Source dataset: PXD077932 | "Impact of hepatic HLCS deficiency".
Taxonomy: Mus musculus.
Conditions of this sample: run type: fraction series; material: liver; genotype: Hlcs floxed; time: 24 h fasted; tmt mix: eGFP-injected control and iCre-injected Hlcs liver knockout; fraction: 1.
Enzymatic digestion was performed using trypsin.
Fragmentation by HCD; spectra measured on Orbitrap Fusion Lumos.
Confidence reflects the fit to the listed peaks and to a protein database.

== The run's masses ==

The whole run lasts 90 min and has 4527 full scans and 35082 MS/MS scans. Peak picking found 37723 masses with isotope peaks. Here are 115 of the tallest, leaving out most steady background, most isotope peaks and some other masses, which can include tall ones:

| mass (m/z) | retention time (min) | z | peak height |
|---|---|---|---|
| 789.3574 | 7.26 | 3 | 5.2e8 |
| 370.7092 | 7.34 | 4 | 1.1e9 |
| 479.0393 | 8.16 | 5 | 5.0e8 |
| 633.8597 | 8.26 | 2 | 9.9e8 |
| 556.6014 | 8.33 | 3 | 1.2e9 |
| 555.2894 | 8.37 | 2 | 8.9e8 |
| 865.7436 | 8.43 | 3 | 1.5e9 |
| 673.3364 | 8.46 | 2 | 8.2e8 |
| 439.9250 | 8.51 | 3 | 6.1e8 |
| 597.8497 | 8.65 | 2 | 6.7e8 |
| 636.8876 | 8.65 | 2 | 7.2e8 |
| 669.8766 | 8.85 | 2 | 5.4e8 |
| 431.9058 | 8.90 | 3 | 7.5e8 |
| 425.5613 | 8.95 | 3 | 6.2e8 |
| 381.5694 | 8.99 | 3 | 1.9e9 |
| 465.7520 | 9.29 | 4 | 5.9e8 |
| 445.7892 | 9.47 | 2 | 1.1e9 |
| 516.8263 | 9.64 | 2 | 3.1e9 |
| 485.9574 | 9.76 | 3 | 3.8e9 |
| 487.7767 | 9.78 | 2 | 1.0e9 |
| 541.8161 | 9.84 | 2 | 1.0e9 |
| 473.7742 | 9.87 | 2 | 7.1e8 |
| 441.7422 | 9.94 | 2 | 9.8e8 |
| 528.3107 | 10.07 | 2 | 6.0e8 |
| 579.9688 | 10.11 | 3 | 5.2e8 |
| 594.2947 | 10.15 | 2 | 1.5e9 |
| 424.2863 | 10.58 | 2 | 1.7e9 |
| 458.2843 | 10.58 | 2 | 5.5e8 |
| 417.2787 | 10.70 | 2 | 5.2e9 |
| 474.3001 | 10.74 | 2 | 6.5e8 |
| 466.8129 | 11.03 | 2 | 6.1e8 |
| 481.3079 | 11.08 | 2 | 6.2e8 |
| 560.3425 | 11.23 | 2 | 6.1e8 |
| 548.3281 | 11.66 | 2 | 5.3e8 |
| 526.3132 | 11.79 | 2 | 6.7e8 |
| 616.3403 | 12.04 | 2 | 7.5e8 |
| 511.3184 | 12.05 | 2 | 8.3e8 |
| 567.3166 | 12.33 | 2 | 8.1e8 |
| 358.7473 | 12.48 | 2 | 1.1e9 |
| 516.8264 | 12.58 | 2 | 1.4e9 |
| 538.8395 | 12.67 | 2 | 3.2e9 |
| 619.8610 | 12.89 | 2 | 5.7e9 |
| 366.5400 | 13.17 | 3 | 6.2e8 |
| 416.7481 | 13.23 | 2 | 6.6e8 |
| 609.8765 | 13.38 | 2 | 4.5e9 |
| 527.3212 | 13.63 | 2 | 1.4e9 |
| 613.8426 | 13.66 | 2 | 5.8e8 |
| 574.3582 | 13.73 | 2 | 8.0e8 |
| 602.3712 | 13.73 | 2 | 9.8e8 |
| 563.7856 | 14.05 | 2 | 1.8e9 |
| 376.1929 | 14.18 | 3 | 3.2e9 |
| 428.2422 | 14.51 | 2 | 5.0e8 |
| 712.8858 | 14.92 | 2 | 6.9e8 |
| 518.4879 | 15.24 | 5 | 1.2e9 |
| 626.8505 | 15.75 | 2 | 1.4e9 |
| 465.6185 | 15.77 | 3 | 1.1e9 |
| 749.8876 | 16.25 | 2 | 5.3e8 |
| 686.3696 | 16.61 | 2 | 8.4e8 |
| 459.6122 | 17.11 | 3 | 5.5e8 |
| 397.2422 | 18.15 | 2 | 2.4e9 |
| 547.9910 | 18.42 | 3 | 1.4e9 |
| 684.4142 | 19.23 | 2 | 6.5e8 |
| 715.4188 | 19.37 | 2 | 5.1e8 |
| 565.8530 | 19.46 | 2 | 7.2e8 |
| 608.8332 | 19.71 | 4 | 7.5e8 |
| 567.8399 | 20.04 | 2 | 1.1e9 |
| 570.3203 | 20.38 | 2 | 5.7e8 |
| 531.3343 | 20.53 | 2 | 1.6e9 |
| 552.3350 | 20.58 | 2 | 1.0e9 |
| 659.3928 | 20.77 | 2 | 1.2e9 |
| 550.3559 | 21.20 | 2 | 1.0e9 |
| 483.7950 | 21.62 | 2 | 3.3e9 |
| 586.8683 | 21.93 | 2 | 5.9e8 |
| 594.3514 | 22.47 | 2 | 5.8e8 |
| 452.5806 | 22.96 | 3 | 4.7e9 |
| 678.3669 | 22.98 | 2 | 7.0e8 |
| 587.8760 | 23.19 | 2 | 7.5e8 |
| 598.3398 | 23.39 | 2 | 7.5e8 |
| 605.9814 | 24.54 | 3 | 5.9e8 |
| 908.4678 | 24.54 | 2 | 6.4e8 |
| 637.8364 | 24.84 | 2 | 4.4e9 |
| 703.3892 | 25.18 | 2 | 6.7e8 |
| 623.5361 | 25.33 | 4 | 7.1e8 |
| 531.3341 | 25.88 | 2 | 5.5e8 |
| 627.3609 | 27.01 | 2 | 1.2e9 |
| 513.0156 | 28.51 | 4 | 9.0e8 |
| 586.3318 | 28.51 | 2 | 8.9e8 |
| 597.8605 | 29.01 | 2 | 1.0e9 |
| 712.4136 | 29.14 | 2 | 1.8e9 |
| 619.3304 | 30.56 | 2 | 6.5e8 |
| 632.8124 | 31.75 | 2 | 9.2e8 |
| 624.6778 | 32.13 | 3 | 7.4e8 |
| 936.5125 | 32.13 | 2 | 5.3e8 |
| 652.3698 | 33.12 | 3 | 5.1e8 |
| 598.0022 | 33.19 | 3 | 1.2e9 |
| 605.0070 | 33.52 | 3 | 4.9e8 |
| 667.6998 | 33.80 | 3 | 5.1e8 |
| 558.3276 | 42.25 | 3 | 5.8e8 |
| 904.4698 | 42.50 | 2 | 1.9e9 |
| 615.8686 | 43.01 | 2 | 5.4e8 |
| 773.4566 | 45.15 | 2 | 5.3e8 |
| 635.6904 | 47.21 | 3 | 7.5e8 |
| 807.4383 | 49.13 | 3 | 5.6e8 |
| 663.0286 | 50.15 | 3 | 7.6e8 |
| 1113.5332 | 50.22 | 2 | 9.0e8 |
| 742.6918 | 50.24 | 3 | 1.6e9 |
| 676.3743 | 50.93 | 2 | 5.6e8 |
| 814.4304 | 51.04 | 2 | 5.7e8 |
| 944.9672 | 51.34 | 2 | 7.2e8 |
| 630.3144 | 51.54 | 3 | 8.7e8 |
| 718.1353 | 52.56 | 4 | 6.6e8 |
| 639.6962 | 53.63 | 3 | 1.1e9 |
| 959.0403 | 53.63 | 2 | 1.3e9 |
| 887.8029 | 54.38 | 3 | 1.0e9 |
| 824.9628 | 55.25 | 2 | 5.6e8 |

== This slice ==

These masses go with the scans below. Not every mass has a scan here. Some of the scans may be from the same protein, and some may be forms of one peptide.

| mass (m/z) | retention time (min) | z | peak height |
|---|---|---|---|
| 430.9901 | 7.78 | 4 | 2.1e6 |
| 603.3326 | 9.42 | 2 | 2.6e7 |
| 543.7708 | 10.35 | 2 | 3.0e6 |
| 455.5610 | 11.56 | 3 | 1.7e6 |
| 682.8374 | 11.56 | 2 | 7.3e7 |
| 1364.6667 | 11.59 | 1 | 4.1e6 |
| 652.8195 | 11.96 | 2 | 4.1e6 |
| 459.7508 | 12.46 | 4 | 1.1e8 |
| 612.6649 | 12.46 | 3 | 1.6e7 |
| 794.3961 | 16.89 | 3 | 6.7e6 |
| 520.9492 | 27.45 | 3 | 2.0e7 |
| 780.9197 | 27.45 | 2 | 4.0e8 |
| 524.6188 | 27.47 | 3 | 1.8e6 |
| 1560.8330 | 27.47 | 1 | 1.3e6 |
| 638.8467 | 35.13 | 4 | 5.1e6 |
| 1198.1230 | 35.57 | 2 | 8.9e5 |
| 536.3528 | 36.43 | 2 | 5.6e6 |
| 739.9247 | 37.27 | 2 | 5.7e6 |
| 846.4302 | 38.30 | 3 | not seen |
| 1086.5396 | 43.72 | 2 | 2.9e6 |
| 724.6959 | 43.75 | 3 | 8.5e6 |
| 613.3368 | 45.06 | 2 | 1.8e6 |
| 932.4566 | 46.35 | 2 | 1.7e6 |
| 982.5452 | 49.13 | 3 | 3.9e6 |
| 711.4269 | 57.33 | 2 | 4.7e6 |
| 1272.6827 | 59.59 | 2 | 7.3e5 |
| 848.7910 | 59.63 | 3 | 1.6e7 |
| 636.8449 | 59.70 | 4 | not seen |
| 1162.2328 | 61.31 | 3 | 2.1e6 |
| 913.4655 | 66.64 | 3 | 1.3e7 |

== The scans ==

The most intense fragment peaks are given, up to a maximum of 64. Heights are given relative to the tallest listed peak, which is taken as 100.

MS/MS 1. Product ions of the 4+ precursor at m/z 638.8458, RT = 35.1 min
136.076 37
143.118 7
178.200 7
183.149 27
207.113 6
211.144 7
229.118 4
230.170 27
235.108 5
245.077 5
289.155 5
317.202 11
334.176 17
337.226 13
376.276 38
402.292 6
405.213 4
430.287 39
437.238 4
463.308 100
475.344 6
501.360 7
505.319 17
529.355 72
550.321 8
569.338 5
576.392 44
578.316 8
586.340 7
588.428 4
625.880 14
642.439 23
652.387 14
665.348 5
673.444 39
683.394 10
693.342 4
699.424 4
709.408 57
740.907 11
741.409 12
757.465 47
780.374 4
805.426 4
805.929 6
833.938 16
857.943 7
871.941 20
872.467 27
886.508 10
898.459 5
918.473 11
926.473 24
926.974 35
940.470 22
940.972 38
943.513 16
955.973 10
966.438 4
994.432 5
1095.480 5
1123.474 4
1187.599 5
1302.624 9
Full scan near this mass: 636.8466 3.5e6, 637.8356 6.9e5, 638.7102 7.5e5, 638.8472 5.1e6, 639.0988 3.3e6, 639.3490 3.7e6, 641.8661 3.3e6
Fragment matches:
y1 376.276
y2 463.308
y3 576.392
y4 673.444
y4^2 337.226
y9^2 569.338
y10^2 625.880
y11^2 683.394
y12^2 740.907
y13^2 805.426
y14^2 833.938
y15^2 898.459
y16^2 955.973
b1 317.202
b2 430.287
b3 529.355
b4 642.439
b5 757.465
b6 886.508
b9 1187.599
b10 1302.624
b15^2 871.941
b16^2 940.470
a2 402.292
a3 501.360
int(PL-28) 183.149
int(PL) 211.144
int(ID) 229.118
int(DE) 245.077
whole tag 230.170
y12^2 M+1 741.409
y13^2 M+1 805.929
b16^2 M+1 940.972
Peptide call: [TMT6plex]-SLVIDEGEDDLGRGGHPLSK[TMT6plex] 99%

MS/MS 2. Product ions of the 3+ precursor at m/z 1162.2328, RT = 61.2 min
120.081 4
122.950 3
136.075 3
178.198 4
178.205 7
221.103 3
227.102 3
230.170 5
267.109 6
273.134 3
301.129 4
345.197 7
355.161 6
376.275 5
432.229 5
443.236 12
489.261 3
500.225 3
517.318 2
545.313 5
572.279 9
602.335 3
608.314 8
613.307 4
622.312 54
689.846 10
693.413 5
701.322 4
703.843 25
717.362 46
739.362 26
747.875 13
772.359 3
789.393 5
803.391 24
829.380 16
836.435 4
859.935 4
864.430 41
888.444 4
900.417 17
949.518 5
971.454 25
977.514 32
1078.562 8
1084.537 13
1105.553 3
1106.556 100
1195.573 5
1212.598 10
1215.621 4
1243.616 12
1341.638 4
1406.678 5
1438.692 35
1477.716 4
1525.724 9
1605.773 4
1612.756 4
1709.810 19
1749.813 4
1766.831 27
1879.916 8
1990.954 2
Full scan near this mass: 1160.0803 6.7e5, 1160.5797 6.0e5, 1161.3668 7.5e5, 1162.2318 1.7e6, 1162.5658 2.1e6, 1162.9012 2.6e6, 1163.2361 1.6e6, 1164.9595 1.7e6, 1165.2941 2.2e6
Fragment matches:
y5 443.236
y6 572.279
y7 701.322
y8 772.359
y9 829.380
y10 900.417
y11 971.454
y12 1084.537
y13 1212.598
y14 1341.638
y15 1438.692
y16 1525.724
y17 1612.756
y18 1709.810
y19 1766.831
y20 1879.916
b1 345.197
b2 432.229
b3 545.313
b4 602.335
b5 717.362
b6 864.430
b7 977.514
b8 1106.556
b9 1243.616
b9^2 622.312
b10 1406.678
b10^2 703.843
b11 1477.716
b11^2 739.362
b12 1605.773
b12^2 803.391
b13^2 859.935
b14^2 888.444
y13-17 1195.573
y19-17 1749.813
y21-17 1990.954
b9-18^2 613.307
a3 517.318
a6 836.435
a7 949.518
a8 1078.562
a9 1215.621
int(PE) 227.102
int(EH) 267.109
int(HY-28) 273.134
int(HY) 301.129
int(PEQ) 355.161
int(HYAQ) 500.225
F immonium 120.081
Y immonium 136.075
whole tag 230.170
Peptide call: [TMT6plex]-DSLGDFIEHYAQLGPSSPEQLAAGAEEGGGPR 99%

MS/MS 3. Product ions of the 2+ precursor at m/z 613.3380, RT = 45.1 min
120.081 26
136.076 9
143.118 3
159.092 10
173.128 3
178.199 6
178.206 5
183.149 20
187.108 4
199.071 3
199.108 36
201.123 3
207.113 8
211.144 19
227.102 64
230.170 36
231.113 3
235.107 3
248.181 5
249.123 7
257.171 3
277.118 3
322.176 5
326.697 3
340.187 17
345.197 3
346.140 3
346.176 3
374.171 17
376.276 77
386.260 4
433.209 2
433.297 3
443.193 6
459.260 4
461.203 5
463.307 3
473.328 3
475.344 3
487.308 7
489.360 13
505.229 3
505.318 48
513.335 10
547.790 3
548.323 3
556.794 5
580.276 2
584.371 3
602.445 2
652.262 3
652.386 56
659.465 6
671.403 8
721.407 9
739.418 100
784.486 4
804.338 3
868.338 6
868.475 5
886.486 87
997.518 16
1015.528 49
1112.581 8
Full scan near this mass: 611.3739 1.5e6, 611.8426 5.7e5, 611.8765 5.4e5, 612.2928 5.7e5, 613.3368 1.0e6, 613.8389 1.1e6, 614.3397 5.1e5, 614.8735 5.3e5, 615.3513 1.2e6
Fragment matches:
y1 376.276
y2 505.318
y3 652.386
y4 739.418
y5 886.486
y6 1015.528
y7 1112.581
y7^2 556.794
b2 211.144
b3 340.187
y2-18 487.308
y4-18 721.407
y5-18 868.475
y6-18 997.518
y7-18^2 547.790
b3-18 322.176
a2 183.149
int(PE-28) 199.108
int(FS-28) 207.113
int(PE) 227.102
int(FS) 235.107
int(EF-28) 249.123
int(EF) 277.118
int(PEF) 374.171
int(PEFS) 461.203
F immonium 120.081
whole tag 230.170
Peptide call: LPEFSFEK[TMT6plex] 99%

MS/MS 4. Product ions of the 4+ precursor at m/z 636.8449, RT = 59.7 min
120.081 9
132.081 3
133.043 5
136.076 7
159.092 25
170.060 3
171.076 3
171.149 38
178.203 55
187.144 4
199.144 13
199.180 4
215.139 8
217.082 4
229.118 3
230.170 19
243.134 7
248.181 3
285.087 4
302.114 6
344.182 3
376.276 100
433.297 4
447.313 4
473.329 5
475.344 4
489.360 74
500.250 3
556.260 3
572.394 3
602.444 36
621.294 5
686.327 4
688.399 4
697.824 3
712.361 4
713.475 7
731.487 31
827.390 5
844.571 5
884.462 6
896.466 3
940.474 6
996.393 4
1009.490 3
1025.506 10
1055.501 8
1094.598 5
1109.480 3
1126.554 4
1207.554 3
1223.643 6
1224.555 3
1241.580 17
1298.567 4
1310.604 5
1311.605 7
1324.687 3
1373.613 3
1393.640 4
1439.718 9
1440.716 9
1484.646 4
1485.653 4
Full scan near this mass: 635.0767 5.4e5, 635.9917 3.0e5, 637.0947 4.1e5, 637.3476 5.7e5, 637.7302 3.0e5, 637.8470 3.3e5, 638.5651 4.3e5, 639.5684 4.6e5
Fragment matches:
y1 376.276
y2 489.360
y3 602.444
y4 731.487
y5 844.571
b2 199.144
b4 500.250
b7 884.462
b9 1094.598
b10 1223.643
b11 1324.687
b12 1439.718
y4-18 713.475
a2 171.149
int(TL-28) 187.144
int(TL) 215.139
int(TD) 217.082
int(DL) 229.118
int(LE) 243.134
int(WD) 302.114
int(LET) 344.182
int(PLETD) 556.260
C(cam) immonium 133.043
W immonium 159.092
whole tag 230.170
b12 M+1 1440.716
Peptide call: VVWDLDRPLETDC[Carbamidomethyl]TLELLK[TMT6plex] 99%

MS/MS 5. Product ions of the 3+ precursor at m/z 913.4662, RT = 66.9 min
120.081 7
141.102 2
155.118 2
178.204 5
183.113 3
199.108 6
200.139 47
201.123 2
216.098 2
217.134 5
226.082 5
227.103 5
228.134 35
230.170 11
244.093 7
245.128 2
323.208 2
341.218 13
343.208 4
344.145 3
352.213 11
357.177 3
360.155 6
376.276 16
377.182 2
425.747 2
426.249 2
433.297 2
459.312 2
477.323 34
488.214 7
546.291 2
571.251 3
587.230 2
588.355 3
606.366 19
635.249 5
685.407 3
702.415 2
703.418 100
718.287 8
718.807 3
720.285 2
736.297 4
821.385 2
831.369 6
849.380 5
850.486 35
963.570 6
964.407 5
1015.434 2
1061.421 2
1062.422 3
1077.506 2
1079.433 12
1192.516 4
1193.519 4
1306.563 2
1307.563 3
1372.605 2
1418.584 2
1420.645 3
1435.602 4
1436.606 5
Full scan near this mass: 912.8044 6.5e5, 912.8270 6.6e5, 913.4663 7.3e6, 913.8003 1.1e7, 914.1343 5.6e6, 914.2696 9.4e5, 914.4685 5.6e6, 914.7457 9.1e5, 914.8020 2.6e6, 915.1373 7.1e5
Fragment matches:
y1 376.276
y2 477.323
y3 606.366
y4 703.418
y4^2 352.213
y5 850.486
y5^2 425.747
y6 963.570
b2 228.134
b3 341.218
y2-18 459.312
y3-18 588.355
y4-18 685.407
y4-18^2 343.208
b3-18 323.208
a2 200.139
int(PE-28) 199.108
int(DQ-28) 216.098
int(PF-28) 217.134
int(PE) 227.103
int(DQ) 244.093
int(PF) 245.128
int(IDD) 344.145
int(LNE) 357.177
int(PFD) 360.155
int(PFDQ) 488.214
int(PFDQM[Oxidation]) 635.249
int(PFDQM[Oxidation]T) 736.297
F immonium 120.081
whole tag 230.170
Peptide call: NIIPFDQM[Oxidation]TIDDLNEIFPETK[TMT6plex] 90%

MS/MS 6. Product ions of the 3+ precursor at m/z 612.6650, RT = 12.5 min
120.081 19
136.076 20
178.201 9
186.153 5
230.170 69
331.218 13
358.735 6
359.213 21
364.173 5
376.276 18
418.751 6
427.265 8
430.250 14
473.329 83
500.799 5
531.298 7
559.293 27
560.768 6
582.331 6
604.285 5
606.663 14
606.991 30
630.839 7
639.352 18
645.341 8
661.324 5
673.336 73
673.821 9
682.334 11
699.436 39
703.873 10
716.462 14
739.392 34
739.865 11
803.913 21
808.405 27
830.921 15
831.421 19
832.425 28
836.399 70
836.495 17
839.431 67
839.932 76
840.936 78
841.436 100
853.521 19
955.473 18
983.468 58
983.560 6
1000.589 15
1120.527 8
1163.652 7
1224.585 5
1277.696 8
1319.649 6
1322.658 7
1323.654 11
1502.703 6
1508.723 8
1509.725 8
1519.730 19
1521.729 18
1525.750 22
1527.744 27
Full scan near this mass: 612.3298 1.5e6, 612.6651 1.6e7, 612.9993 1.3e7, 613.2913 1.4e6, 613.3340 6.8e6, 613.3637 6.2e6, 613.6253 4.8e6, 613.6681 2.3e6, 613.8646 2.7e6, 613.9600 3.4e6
Fragment matches:
y1 376.276
y2 473.329
y4 716.462
y4^2 358.735
y5 853.521
y5^2 427.265
y6 1000.589
y6^2 500.799
y7 1163.652
y7^2 582.331
y8 1277.696
y8^2 639.352
y9^2 703.873
y10^2 739.392
b1 359.213
b2 430.250
b3 559.293
b4 673.336
b5 836.399
b6 983.468
b7 1120.527
b7^2 560.768
b8^2 604.285
b9^2 682.334
y4-17 699.436
y5-17 836.495
y5-17^2 418.751
y6-17 983.560
y8-17^2 630.839
b9-17^2 673.821
a1 331.218
a3 531.298
a4 645.341
a5 808.405
a6 955.473
parent-18^3 606.663
parent-17^3 606.991
F immonium 120.081
Y immonium 136.076
whole tag 230.170
Peptide call: [TMT6plex]-EAENYFHSRPK[TMT6plex] 99%

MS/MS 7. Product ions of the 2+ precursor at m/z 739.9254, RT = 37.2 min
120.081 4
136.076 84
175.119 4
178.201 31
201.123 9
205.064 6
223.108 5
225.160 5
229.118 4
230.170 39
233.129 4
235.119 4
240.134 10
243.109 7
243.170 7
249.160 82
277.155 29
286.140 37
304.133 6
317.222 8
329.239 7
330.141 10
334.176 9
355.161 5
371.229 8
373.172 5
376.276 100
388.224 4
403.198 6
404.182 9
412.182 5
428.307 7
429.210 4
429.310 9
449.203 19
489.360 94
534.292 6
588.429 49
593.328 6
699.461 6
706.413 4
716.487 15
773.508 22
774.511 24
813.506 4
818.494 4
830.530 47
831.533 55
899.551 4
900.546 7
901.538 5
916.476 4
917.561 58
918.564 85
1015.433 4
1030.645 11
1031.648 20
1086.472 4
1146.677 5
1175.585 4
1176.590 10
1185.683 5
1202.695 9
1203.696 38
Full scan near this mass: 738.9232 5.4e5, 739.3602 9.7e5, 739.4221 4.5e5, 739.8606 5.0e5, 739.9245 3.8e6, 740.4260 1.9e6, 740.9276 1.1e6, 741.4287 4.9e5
Fragment matches:
y1 376.276
y2 489.360
y3 588.429
y4 716.487
y5 773.508
y6 830.530
y7 917.561
y8 1030.645
y10 1202.695
b2 277.155
b3 334.176
b4 449.203
y4-17 699.461
y6-17 813.506
y7-18 899.551
a2 249.160
int(LS) 201.123
int(DL) 229.118
int(GGQ) 243.109
int(LGD) 286.140
int(SGGQ) 330.141
int(GDLS) 373.172
Y immonium 136.076
whole tag 230.170
Peptide call: YLGDLSGGQVLK[TMT6plex] 99%

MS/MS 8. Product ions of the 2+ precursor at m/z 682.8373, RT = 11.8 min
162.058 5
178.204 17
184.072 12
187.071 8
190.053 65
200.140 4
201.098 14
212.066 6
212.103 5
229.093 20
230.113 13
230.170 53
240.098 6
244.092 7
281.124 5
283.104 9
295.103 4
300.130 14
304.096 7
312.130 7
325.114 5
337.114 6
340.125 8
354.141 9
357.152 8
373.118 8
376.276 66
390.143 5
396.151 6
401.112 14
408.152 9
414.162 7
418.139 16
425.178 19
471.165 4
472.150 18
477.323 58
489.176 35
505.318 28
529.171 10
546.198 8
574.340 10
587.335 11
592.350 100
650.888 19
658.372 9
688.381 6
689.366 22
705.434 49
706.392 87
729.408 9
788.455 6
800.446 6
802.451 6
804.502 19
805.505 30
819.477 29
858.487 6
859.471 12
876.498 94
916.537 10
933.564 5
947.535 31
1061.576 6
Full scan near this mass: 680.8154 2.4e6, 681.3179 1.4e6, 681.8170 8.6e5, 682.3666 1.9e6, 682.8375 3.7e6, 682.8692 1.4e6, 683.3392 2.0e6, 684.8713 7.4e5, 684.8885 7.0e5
Fragment matches:
y1 376.276
y2 505.318
y3 592.350
y4 706.392
y5 819.477
y6 876.498
y7 947.535
y8 1061.576
b1 190.053
b2 304.096
b3 418.139
b4 489.176
b5 546.198
y3-18 574.340
y4-18 688.381
y4-17 689.366
y5-17 802.451
y6-18 858.487
y6-17 859.471
b2-64 240.098
b3-64 354.141
b3-17 401.112
b4-64 425.178
b4-18 471.165
b4-17 472.150
b5-17 529.171
a1 162.058
a3 390.143
int(NN-28) 201.098
int(NN) 229.093
int(NNA) 300.130
int(NNAG) 357.152
whole tag 230.170
Peptide call: [Acetyl]-M[Oxidation]NNAGLNSEK[TMT6plex] 99%

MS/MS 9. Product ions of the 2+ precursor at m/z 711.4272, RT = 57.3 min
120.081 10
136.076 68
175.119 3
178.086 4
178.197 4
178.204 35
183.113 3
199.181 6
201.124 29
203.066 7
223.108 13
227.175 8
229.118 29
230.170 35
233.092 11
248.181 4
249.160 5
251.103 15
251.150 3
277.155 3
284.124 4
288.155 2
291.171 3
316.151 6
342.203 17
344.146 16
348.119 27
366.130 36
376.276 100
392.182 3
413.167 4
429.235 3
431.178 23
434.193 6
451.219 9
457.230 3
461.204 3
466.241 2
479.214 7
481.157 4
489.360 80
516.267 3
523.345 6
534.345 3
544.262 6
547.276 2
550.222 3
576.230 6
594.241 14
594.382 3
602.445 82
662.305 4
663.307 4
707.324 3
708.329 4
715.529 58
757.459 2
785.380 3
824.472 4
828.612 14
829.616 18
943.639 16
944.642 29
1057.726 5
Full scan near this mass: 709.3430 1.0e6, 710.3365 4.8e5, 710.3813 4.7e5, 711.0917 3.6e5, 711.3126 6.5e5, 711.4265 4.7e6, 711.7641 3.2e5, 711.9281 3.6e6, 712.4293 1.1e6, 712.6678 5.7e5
Fragment matches:
y1 376.276
y2 489.360
y3 602.445
y4 715.529
y5 828.612
y6 943.639
b2 251.103
b3 366.130
b4 479.214
b5 594.241
b6 707.324
b2-18 233.092
b3-18 348.119
b4-18 461.204
b5-18 576.230
a2 223.108
a4 451.219
int(II-28) 199.181
int(DI-28) 201.124
int(SD) 203.066
int(II) 227.175
int(DI) 229.118
int(SDI) 316.151
int(IDI) 342.203
int(DID) 344.146
int(SDID) 431.178
int(DIDI) 457.230
Y immonium 136.076
whole tag 230.170
Peptide call: YSDIDIILLK[TMT6plex] 99%

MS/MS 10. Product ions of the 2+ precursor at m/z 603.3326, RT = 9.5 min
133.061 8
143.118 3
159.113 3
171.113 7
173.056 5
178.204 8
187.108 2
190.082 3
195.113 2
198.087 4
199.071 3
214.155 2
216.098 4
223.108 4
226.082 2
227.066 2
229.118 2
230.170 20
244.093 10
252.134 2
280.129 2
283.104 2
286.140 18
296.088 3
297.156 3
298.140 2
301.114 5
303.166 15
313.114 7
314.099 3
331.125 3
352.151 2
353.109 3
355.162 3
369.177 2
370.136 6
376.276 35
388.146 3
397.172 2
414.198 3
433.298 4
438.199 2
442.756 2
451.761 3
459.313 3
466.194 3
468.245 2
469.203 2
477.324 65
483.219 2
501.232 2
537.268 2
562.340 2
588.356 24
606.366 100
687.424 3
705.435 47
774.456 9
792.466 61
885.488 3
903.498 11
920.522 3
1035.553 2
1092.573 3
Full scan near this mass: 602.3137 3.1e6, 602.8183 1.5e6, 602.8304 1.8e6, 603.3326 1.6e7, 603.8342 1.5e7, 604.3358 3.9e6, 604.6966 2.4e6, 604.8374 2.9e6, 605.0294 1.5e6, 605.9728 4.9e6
Fragment matches:
y1 376.276
y2 477.324
y3 606.366
y4 705.435
y5 792.466
y6 920.522
y7 1035.553
y8 1092.573
b2 171.113
b3 286.140
b4 414.198
b5 501.232
y2-18 459.313
y3-18 588.356
y4-18 687.424
y5-18 774.456
y6-17 903.498
y6-18^2 451.761
b4-17 397.172
b5-18 483.219
a2 143.118
int(SV-28) 159.113
int(GD) 173.056
int(SV) 187.108
int(QS-18) 198.087
int(QS) 216.098
int(VE) 229.118
int(DQ) 244.093
int(GDQ) 301.114
int(DQS-18) 313.114
int(DQS) 331.125
int(GDQS) 388.146
whole tag 230.170
Peptide call: LGDQSVETK[TMT6plex] 99%

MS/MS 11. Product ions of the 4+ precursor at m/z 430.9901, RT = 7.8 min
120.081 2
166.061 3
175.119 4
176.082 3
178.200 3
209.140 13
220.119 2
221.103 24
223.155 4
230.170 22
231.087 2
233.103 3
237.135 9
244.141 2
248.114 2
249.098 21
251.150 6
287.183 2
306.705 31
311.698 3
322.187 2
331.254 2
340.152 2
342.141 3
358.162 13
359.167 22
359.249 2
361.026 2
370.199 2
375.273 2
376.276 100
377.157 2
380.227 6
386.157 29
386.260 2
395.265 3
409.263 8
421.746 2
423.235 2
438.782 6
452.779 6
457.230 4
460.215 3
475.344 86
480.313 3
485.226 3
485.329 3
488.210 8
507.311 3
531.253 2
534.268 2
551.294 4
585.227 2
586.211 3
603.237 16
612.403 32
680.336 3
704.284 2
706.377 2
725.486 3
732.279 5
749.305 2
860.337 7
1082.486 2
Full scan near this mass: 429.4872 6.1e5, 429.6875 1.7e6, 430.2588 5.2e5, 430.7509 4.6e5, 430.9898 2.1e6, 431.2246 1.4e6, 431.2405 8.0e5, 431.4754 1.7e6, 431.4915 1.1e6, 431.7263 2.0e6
Fragment matches:
y1 175.119
y2 322.187
y3 423.235
y4 551.294
y5 680.336
b3^2 409.263
b4^2 452.779
y4-17 534.268
F immonium 120.081
whole tag 230.170
Peptide call: [TMT6plex]-K[TMT6plex]TESHEQTFR 90%

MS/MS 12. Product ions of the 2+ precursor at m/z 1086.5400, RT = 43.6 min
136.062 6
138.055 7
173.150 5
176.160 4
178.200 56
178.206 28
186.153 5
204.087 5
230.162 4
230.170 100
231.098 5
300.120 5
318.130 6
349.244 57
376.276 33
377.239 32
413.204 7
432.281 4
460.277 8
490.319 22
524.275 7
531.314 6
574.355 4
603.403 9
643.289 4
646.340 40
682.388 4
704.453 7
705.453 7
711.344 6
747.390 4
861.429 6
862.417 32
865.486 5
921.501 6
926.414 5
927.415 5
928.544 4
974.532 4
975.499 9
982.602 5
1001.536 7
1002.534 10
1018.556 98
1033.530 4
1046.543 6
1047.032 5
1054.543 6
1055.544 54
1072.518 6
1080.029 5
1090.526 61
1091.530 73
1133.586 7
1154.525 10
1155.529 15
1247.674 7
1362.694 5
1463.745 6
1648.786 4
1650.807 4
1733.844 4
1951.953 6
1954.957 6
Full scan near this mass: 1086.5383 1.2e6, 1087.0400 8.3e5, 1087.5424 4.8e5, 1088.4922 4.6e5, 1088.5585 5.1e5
Fragment matches:
y1 376.276
y2 490.319
y3 603.403
y4 704.453
y6 921.501
y7 1018.556
y8 1133.586
b1 377.239
b2 524.275
b6 926.414
b8 1154.525
y7-17 1001.536
b2-64 460.277
b3-64 531.314
b4-64 646.340
b5-64 747.390
b6-64 862.417
b7-64 975.499
b8-64 1090.526
a1 349.244
parent-64^2 1054.543
int(PGC[Carbamidomethyl]TLN) 643.289
whole tag 230.170
b6 M+1 927.415
b8-64 M+1 1091.530
Peptide call: [TMT6plex]-FM[Oxidation]ADTDLDPGC[Carbamidomethyl]TLNK[TMT6plex] 99%

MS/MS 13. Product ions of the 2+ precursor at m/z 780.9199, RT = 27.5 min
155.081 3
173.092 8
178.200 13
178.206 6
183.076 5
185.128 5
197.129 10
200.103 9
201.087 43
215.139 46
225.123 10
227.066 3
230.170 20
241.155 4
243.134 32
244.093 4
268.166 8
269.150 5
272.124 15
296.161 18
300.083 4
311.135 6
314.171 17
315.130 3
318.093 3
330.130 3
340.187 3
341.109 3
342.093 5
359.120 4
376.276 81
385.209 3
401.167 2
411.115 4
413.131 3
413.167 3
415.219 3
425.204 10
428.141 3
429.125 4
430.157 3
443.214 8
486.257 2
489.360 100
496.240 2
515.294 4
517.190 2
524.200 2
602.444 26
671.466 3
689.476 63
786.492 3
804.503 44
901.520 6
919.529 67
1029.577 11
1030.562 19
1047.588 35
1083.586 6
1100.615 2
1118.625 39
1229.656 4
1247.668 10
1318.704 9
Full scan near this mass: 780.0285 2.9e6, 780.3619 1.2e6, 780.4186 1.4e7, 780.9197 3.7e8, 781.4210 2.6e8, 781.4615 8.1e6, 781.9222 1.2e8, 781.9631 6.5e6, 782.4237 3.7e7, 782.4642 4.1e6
Fragment matches:
y1 376.276
y2 489.360
y3 602.444
y4 689.476
y5 804.503
y6 919.529
y7 1047.588
y8 1118.625
y9 1247.668
y10 1318.704
b2 243.134
b3 314.171
b4 443.214
y4-18 671.466
y5-18 786.492
y6-18 901.520
y7-18 1029.577
y7-17 1030.562
y7-18^2 515.294
y8-18 1100.615
y9-18 1229.656
b2-18 225.123
b3-18 296.161
b4-18 425.204
b5-18 496.240
a2 215.139
a4 415.219
int(AE-28) 173.092
int(AE-18) 183.076
int(LA) 185.128
int(AQ) 200.103
int(AE) 201.087
int(QD) 244.093
int(AEA) 272.124
int(DDS-18) 300.083
int(AQD) 315.130
int(DDS) 318.093
int(QDD) 359.120
int(LAEA) 385.209
int(AQDD) 430.157
whole tag 230.170
Peptide call: ELAEAQDDSILK[TMT6plex] 99%

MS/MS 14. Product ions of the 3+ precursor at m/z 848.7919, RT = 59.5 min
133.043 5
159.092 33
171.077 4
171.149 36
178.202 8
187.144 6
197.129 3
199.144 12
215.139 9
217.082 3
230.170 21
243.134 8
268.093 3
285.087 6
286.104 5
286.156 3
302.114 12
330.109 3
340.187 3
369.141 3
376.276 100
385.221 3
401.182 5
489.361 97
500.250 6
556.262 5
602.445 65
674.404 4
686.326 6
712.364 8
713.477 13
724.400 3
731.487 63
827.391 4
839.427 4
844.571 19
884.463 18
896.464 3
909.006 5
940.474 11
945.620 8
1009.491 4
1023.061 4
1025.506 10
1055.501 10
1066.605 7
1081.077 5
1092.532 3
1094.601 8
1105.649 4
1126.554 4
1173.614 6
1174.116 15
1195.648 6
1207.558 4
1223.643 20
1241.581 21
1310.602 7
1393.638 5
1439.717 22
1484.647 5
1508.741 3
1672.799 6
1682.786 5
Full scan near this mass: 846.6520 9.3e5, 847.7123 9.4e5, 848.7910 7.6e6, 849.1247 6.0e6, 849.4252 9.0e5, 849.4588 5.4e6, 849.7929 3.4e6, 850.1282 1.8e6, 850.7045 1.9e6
Same neutral mass as scan 4, in a different charge state and at about the same time. Shared peaks include that scan's b9, b10, b12, y1, y2, y3, y4 and y5.
Fragment matches:
y1 376.276
y2 489.361
y3 602.445
y4 731.487
y5 844.571
y6 945.620
y7 1105.649
y13^2 909.006
y15^2 1023.061
y17^2 1173.614
b2 199.144
b3 385.221
b4 500.250
b7 884.463
b9 1094.601
b10 1223.643
b12 1439.717
y4-18 713.477
b14-18 1682.786
a2 171.149
a9 1066.605
a10 1195.648
int(TL-28) 187.144
int(TL-18) 197.129
int(TL) 215.139
int(TD) 217.082
int(LE) 243.134
int(VW) 286.156
int(WD) 302.114
int(PLE) 340.187
int(VWD) 401.182
int(PLETD) 556.262
C(cam) immonium 133.043
W immonium 159.092
whole tag 230.170
y17^2 M+1 1174.116
Peptide call: VVWDLDRPLETDC[Carbamidomethyl]TLELLK[TMT6plex] 99%

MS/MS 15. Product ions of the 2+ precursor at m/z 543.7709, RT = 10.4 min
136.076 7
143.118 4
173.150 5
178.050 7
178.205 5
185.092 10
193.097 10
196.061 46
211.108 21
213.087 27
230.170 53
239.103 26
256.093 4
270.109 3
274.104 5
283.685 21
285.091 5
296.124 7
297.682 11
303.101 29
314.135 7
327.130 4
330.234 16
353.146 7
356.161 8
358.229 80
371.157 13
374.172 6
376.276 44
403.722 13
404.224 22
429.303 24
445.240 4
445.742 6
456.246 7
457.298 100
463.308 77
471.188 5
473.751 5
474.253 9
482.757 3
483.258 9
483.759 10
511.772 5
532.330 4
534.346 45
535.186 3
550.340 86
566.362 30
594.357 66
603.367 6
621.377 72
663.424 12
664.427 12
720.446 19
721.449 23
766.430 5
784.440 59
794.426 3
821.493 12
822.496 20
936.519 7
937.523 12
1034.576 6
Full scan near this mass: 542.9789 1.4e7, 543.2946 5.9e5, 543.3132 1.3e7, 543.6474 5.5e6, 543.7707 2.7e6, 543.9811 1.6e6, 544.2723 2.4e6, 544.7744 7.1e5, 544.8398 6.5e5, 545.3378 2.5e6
Fragment matches:
y1 376.276
y2 463.308
y3 550.340
y5 784.440
b2 303.101
y3-18 532.330
y5-18 766.430
b2-18 285.091
whole tag 230.170
Peptide call: [Acetyl]-MESFSSK[TMT6plex] 55%; or other 45%
Probably co-isolated: [TMT6plex]-QVHPDTGISSK[TMT6plex]/3 at m/z 542.98, with b2 457.298, b3 594.357, y4 663.424, y5 720.446, y6 821.493, y7 936.519

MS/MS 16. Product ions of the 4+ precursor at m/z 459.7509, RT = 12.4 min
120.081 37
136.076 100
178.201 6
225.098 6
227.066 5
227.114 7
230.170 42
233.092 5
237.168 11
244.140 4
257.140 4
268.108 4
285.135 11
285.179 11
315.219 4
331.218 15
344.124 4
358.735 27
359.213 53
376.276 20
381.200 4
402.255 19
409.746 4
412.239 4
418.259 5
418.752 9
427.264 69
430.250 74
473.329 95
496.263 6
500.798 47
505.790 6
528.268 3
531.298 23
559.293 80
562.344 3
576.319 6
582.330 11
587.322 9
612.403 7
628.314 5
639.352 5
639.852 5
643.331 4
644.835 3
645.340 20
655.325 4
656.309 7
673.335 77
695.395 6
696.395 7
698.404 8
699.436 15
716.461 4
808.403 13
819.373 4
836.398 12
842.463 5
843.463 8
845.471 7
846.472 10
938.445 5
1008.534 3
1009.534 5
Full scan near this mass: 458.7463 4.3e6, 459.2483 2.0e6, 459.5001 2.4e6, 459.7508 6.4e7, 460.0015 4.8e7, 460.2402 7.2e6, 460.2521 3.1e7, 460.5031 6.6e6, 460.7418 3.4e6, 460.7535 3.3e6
The same neutral mass as scan 6, in a different charge state and at about the same time. Recurring here: that scan's y1, y2, y4, y4^2, y5^2, y6^2, y7^2 and y8^2.
Fragment matches:
y1 376.276
y2 473.329
y2^2 237.168
y3^2 315.219
y4 716.461
y4^2 358.735
y5^2 427.264
y5^3 285.179
y6^2 500.798
y7^2 582.330
y8^2 639.352
b1 359.213
b2 430.250
b3 559.293
b4 673.335
b5 836.398
y3-17 612.403
y4-17 699.436
y5-18^2 418.259
y5-17^2 418.752
b2-18 412.239
b4-18 655.325
b4-17 656.309
b5-17 819.373
a1 331.218
a2 402.255
a3 531.298
a4 645.340
a5 808.403
int(HS) 225.098
int(SR) 244.140
int(FH-28) 257.140
int(FH) 285.135
int(HSR) 381.200
int(FHSR) 528.268
F immonium 120.081
Y immonium 136.076
whole tag 230.170
y8^2 M+1 639.852
Peptide call: [TMT6plex]-EAENYFHSRPK[TMT6plex] 99%

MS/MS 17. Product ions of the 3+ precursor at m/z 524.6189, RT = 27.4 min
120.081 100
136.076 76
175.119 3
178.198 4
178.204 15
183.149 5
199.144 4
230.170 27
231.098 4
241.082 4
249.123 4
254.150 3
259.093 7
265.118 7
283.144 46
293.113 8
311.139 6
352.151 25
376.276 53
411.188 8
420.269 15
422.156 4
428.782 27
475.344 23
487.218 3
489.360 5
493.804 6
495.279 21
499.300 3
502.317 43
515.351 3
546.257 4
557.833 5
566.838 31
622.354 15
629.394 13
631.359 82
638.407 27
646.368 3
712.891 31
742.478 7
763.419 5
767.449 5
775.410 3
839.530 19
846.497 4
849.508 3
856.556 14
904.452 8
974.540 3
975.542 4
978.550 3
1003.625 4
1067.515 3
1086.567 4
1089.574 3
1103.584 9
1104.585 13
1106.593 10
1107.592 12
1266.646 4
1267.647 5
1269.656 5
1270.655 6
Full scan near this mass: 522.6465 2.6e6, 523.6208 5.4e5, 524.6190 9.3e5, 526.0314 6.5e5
Fragment matches: -
Peptide call: not identified

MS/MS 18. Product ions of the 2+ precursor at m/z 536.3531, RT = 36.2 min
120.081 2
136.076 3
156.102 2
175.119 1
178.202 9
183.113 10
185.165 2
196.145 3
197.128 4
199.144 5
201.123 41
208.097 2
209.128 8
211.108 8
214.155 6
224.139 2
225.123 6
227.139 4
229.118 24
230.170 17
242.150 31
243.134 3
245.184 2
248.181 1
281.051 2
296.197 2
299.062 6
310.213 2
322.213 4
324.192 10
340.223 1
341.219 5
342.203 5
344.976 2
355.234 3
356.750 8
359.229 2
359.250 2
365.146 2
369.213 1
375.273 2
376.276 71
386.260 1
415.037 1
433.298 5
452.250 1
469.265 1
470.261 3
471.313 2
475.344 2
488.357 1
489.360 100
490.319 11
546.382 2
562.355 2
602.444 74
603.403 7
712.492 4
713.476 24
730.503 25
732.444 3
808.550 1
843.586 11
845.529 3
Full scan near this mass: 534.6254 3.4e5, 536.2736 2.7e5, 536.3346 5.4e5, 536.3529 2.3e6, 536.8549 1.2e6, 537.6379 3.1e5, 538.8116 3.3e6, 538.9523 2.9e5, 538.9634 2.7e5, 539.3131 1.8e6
Fragment matches:
y1 376.276
y2 489.360
y3 602.444
y4 730.503
y5 843.586
b2 229.118
b3 342.203
b4 470.261
y1-17 359.250
y4-18 712.492
y4-17 713.476
b2-18 211.108
b3-18 324.192
b4-18 452.250
a2 201.123
int(LQ-28) 214.155
int(LQ) 242.150
int(VLQ) 341.219
int(LQI) 355.234
whole tag 230.170
Peptide call: EVLQILK[TMT6plex] 90%

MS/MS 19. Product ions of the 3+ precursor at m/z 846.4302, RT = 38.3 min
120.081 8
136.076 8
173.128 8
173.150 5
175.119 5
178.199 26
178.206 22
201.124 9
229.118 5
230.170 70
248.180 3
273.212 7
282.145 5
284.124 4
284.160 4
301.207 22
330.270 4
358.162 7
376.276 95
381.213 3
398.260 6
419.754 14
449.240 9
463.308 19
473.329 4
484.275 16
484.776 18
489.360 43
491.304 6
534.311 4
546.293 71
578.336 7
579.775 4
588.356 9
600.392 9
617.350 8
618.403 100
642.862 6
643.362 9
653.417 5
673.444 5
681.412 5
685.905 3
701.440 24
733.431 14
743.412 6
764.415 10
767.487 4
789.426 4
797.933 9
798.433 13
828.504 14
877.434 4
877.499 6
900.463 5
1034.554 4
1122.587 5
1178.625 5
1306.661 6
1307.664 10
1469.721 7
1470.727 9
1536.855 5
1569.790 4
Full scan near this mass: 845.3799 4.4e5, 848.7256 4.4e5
Fragment matches:
y1 376.276
y2 463.308
y3 578.336
y4 764.415
y5 877.499
y8 1178.625
b6 877.434
b9^2 579.775
b7-64 900.463
whole tag 230.170
Peptide call: [TMT6plex]-SM[Oxidation]PTSQSHGSLTAELWDSK[TMT6plex] via the M+1 peak 85%; or other 15%

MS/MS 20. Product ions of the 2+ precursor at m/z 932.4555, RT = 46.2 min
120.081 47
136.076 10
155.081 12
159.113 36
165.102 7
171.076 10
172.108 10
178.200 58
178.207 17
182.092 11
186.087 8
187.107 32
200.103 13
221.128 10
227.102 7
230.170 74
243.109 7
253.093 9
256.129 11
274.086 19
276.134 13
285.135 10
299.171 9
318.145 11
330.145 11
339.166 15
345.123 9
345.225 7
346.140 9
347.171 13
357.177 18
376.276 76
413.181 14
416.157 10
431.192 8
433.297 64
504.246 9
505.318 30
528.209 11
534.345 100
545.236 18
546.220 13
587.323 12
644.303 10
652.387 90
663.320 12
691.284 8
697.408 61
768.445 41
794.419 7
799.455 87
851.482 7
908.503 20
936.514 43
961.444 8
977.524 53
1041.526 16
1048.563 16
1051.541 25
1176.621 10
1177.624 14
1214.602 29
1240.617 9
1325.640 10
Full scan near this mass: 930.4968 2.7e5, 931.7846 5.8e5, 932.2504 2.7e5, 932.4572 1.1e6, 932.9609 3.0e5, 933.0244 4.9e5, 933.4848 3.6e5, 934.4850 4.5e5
Fragment matches:
y1 376.276
y2 505.318
y3 652.387
y4 799.455
y5 936.514
y6 1051.541
y7 1214.602
b2 187.107
y8-17 1325.640
y8-17^2 663.320
b3-18 256.129
b4-18 357.177
b5-18 504.246
a2 159.113
int(YDH) 416.157
F immonium 120.081
Y immonium 136.076
whole tag 230.170
Peptide call: SVSTFQYDHFFEK[TMT6plex] 99%

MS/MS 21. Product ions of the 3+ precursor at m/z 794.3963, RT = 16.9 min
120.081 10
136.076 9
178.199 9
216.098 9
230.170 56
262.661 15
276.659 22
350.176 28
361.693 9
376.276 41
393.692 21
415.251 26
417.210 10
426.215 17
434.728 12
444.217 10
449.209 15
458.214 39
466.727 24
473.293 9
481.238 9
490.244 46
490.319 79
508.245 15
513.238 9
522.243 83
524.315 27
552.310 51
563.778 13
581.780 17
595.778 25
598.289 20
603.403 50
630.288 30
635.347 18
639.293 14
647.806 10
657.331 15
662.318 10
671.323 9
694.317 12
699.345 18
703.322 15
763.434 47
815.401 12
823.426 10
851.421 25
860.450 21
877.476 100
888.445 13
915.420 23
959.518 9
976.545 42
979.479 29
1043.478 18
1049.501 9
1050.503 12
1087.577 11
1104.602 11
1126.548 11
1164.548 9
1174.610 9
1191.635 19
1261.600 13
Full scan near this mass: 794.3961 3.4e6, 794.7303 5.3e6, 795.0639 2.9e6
Fragment matches:
y1 376.276
y2 490.319
y3 603.403
y4 763.434
y5 877.476
y6 976.545
y7 1104.602
y8 1191.635
b2 415.251
b3 552.310
b3^2 276.659
b4 699.345
b4^2 350.176
b5^2 393.692
b6 915.420
b6^2 458.214
b7 1043.478
b7^2 522.243
b8^2 595.778
b9^2 639.293
b10^2 703.322
y2-17 473.293
y5-17 860.450
y6-17 959.518
y7-17 1087.577
y8-17 1174.610
b4-64 635.347
b6-64 851.421
b6-18^2 449.209
b7-64 979.479
b7-18^2 513.238
b8-64 1126.548
b9-18^2 630.288
b10-18^2 694.317
a3 524.315
int(SQ) 216.098
F immonium 120.081
whole tag 230.170
Peptide call: [TMT6plex]-GQHM[Oxidation]SEQFSQVNC[Carbamidomethyl]LNK[TMT6plex] 99%

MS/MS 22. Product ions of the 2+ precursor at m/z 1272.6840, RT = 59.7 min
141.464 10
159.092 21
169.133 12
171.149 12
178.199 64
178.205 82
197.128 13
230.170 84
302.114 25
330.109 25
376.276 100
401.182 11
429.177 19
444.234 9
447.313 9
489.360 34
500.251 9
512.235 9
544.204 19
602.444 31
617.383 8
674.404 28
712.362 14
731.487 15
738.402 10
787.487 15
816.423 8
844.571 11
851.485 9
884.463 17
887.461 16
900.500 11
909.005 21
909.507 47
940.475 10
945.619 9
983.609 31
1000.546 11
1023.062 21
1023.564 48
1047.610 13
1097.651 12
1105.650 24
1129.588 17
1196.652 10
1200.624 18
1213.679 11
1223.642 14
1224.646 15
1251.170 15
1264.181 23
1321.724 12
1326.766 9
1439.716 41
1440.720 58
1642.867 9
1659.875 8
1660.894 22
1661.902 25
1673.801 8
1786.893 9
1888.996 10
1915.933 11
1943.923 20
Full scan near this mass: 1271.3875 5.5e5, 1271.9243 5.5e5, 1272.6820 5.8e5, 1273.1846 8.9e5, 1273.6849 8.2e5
Same neutral mass as scan 14, at another charge and at about the same time. Recurring here: that scan's y2, y3, y4, y5, y6, y7, y13^2 and y15^2.
Fragment matches:
y1 376.276
y2 489.360
y3 602.444
y4 731.487
y5 844.571
y6 945.619
y7 1105.650
y9 1321.724
y12 1660.894
y13^2 909.005
y15^2 1023.062
b4 500.251
b7 884.463
b10 1223.642
b12 1439.716
y13-17^2 900.500
a2 171.149
parent-17^2 1264.181
int(VWD) 401.182
W immonium 159.092
whole tag 230.170
y15^2 M+1 1023.564
b10 M+1 1224.646
b12 M+1 1440.720
y12 M+1 1661.902
Peptide call: VVWDLDRPLETDC[Carbamidomethyl]TLELLK[TMT6plex] 99%

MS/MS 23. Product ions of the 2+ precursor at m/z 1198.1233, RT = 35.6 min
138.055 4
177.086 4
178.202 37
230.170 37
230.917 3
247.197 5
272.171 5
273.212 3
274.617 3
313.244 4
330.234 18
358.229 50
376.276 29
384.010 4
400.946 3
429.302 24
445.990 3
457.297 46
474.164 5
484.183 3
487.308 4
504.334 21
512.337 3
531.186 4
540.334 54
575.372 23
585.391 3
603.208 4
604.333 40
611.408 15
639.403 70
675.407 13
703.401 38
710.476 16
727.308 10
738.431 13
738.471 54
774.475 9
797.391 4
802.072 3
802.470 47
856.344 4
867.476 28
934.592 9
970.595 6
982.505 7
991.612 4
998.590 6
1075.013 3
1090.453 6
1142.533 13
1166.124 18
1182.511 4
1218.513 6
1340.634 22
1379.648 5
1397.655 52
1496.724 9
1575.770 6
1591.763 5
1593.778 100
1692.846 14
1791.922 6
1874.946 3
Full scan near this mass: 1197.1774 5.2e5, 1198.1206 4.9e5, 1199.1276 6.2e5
Fragment matches:
y1 376.276
y2 504.334
y3 575.372
y4 738.431
y5 867.476
y6 982.505
y7 1142.533
y9 1340.634
y10 1397.655
y11 1496.724
y12 1593.778
y12^2 797.391
y13 1692.846
y14 1791.922
b1 358.229
b2 457.297
b3 604.333
b4 703.401
b5 802.470
b7 998.590
y2-17 487.308
y10-18 1379.648
y12-18 1575.770
y15-64 1874.946
b3-64 540.334
b4-64 639.403
b5-64 738.471
b7-64 934.592
b8-64 991.612
a1 330.234
a2 429.302
a4 675.407
a5 774.475
a7 970.595
parent-64^2 1166.124
int(PTC[Carbamidomethyl]D) 474.164
int(PTC[Carbamidomethyl]DE) 603.208
whole tag 230.170
Peptide call: [TMT6plex]-QVM[Oxidation]VVPVGPTC[Carbamidomethyl]DEYAQK[TMT6plex] 99%

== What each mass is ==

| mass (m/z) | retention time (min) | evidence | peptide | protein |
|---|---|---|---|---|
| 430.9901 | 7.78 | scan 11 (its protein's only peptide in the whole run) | [TMT6plex]-K[TMT6plex]TESHEQTFR | Habp2 (rests on one peptide) |
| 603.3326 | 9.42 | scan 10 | LGDQSVETK[TMT6plex] | Maip1 |
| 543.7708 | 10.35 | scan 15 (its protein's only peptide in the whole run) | [Acetyl]-MESFSSK[TMT6plex] (uncertain) | Tnfaip8l2, if the peptide is right (rests on one peptide) |
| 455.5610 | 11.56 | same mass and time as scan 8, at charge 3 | [Acetyl]-M[Oxidation]NNAGLNSEK[TMT6plex] | Blmh |
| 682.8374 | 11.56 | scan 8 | [Acetyl]-M[Oxidation]NNAGLNSEK[TMT6plex] | Blmh |
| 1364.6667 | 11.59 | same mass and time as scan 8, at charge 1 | [Acetyl]-M[Oxidation]NNAGLNSEK[TMT6plex] | Blmh |
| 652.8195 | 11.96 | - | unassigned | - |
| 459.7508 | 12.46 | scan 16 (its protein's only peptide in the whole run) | [TMT6plex]-EAENYFHSRPK[TMT6plex] | Pnpo (rests on one peptide) |
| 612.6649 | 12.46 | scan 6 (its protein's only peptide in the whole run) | [TMT6plex]-EAENYFHSRPK[TMT6plex] | Pnpo (rests on one peptide) |
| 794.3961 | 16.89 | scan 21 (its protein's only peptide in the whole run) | [TMT6plex]-GQHM[Oxidation]SEQFSQVNC[Carbamidomethyl]LNK[TMT6plex] | Gstt2 (rests on one peptide) |
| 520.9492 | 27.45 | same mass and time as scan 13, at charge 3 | ELAEAQDDSILK[TMT6plex] | Atp5me |
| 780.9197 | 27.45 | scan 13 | ELAEAQDDSILK[TMT6plex] | Atp5me |
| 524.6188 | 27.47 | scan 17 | unassigned | - |
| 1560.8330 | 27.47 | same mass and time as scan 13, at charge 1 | ELAEAQDDSILK[TMT6plex] | Atp5me |
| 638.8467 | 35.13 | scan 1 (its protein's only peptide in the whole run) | [TMT6plex]-SLVIDEGEDDLGRGGHPLSK[TMT6plex] | Ccs (rests on one peptide) |
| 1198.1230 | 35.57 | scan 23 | [TMT6plex]-QVM[Oxidation]VVPVGPTC[Carbamidomethyl]DEYAQK[TMT6plex] | Tars1 |
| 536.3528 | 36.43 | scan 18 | EVLQILK[TMT6plex] | Maip1 (or a close relative) |
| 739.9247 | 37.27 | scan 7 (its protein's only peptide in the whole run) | YLGDLSGGQVLK[TMT6plex] | Hmox1 (rests on one peptide) |
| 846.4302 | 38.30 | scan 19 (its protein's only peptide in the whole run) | [TMT6plex]-SM[Oxidation]PTSQSHGSLTAELWDSK[TMT6plex] via the M+1 peak | Prrc2c (rests on one peptide) |
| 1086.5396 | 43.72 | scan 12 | [TMT6plex]-FM[Oxidation]ADTDLDPGC[Carbamidomethyl]TLNK[TMT6plex] | Tars1 |
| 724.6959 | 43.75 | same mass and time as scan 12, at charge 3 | [TMT6plex]-FM[Oxidation]ADTDLDPGC[Carbamidomethyl]TLNK[TMT6plex] | Tars1 |
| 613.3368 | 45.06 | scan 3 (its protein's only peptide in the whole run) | LPEFSFEK[TMT6plex] | Lnpk (rests on one peptide) |
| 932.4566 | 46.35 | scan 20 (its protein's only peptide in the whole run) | SVSTFQYDHFFEK[TMT6plex] | Alas1 (rests on one peptide) |
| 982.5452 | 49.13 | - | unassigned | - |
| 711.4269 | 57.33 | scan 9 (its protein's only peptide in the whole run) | YSDIDIILLK[TMT6plex] | Tnpo1 (rests on one peptide) |
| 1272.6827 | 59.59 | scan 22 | VVWDLDRPLETDC[Carbamidomethyl]TLELLK[TMT6plex] | Tars1 |
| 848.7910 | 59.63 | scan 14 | VVWDLDRPLETDC[Carbamidomethyl]TLELLK[TMT6plex] | Tars1 |
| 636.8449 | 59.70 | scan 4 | VVWDLDRPLETDC[Carbamidomethyl]TLELLK[TMT6plex] | Tars1 |
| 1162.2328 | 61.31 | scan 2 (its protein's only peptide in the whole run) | [TMT6plex]-DSLGDFIEHYAQLGPSSPEQLAAGAEEGGGPR | Purb (rests on one peptide) |
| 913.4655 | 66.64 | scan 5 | NIIPFDQM[Oxidation]TIDDLNEIFPETK[TMT6plex] | Atp5pd |

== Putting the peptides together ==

- Scans 4, 12, 14, 22 and 23: 3 peptides of Threonine--tRNA ligase 1, cytoplasmic (Tars1, Q9D0R2). These scans cover residues 124-142, 619-635 and 645-659 of its 722 residues.
- Scans 10 and 18: 2 peptides of m-AAA protease-interacting protein 1, mitochondrial (Maip1, Q8BHE8). These scans cover residues 174-180 and 250-258 of its 291 residues. 1 of the peptides could also come from a close relative.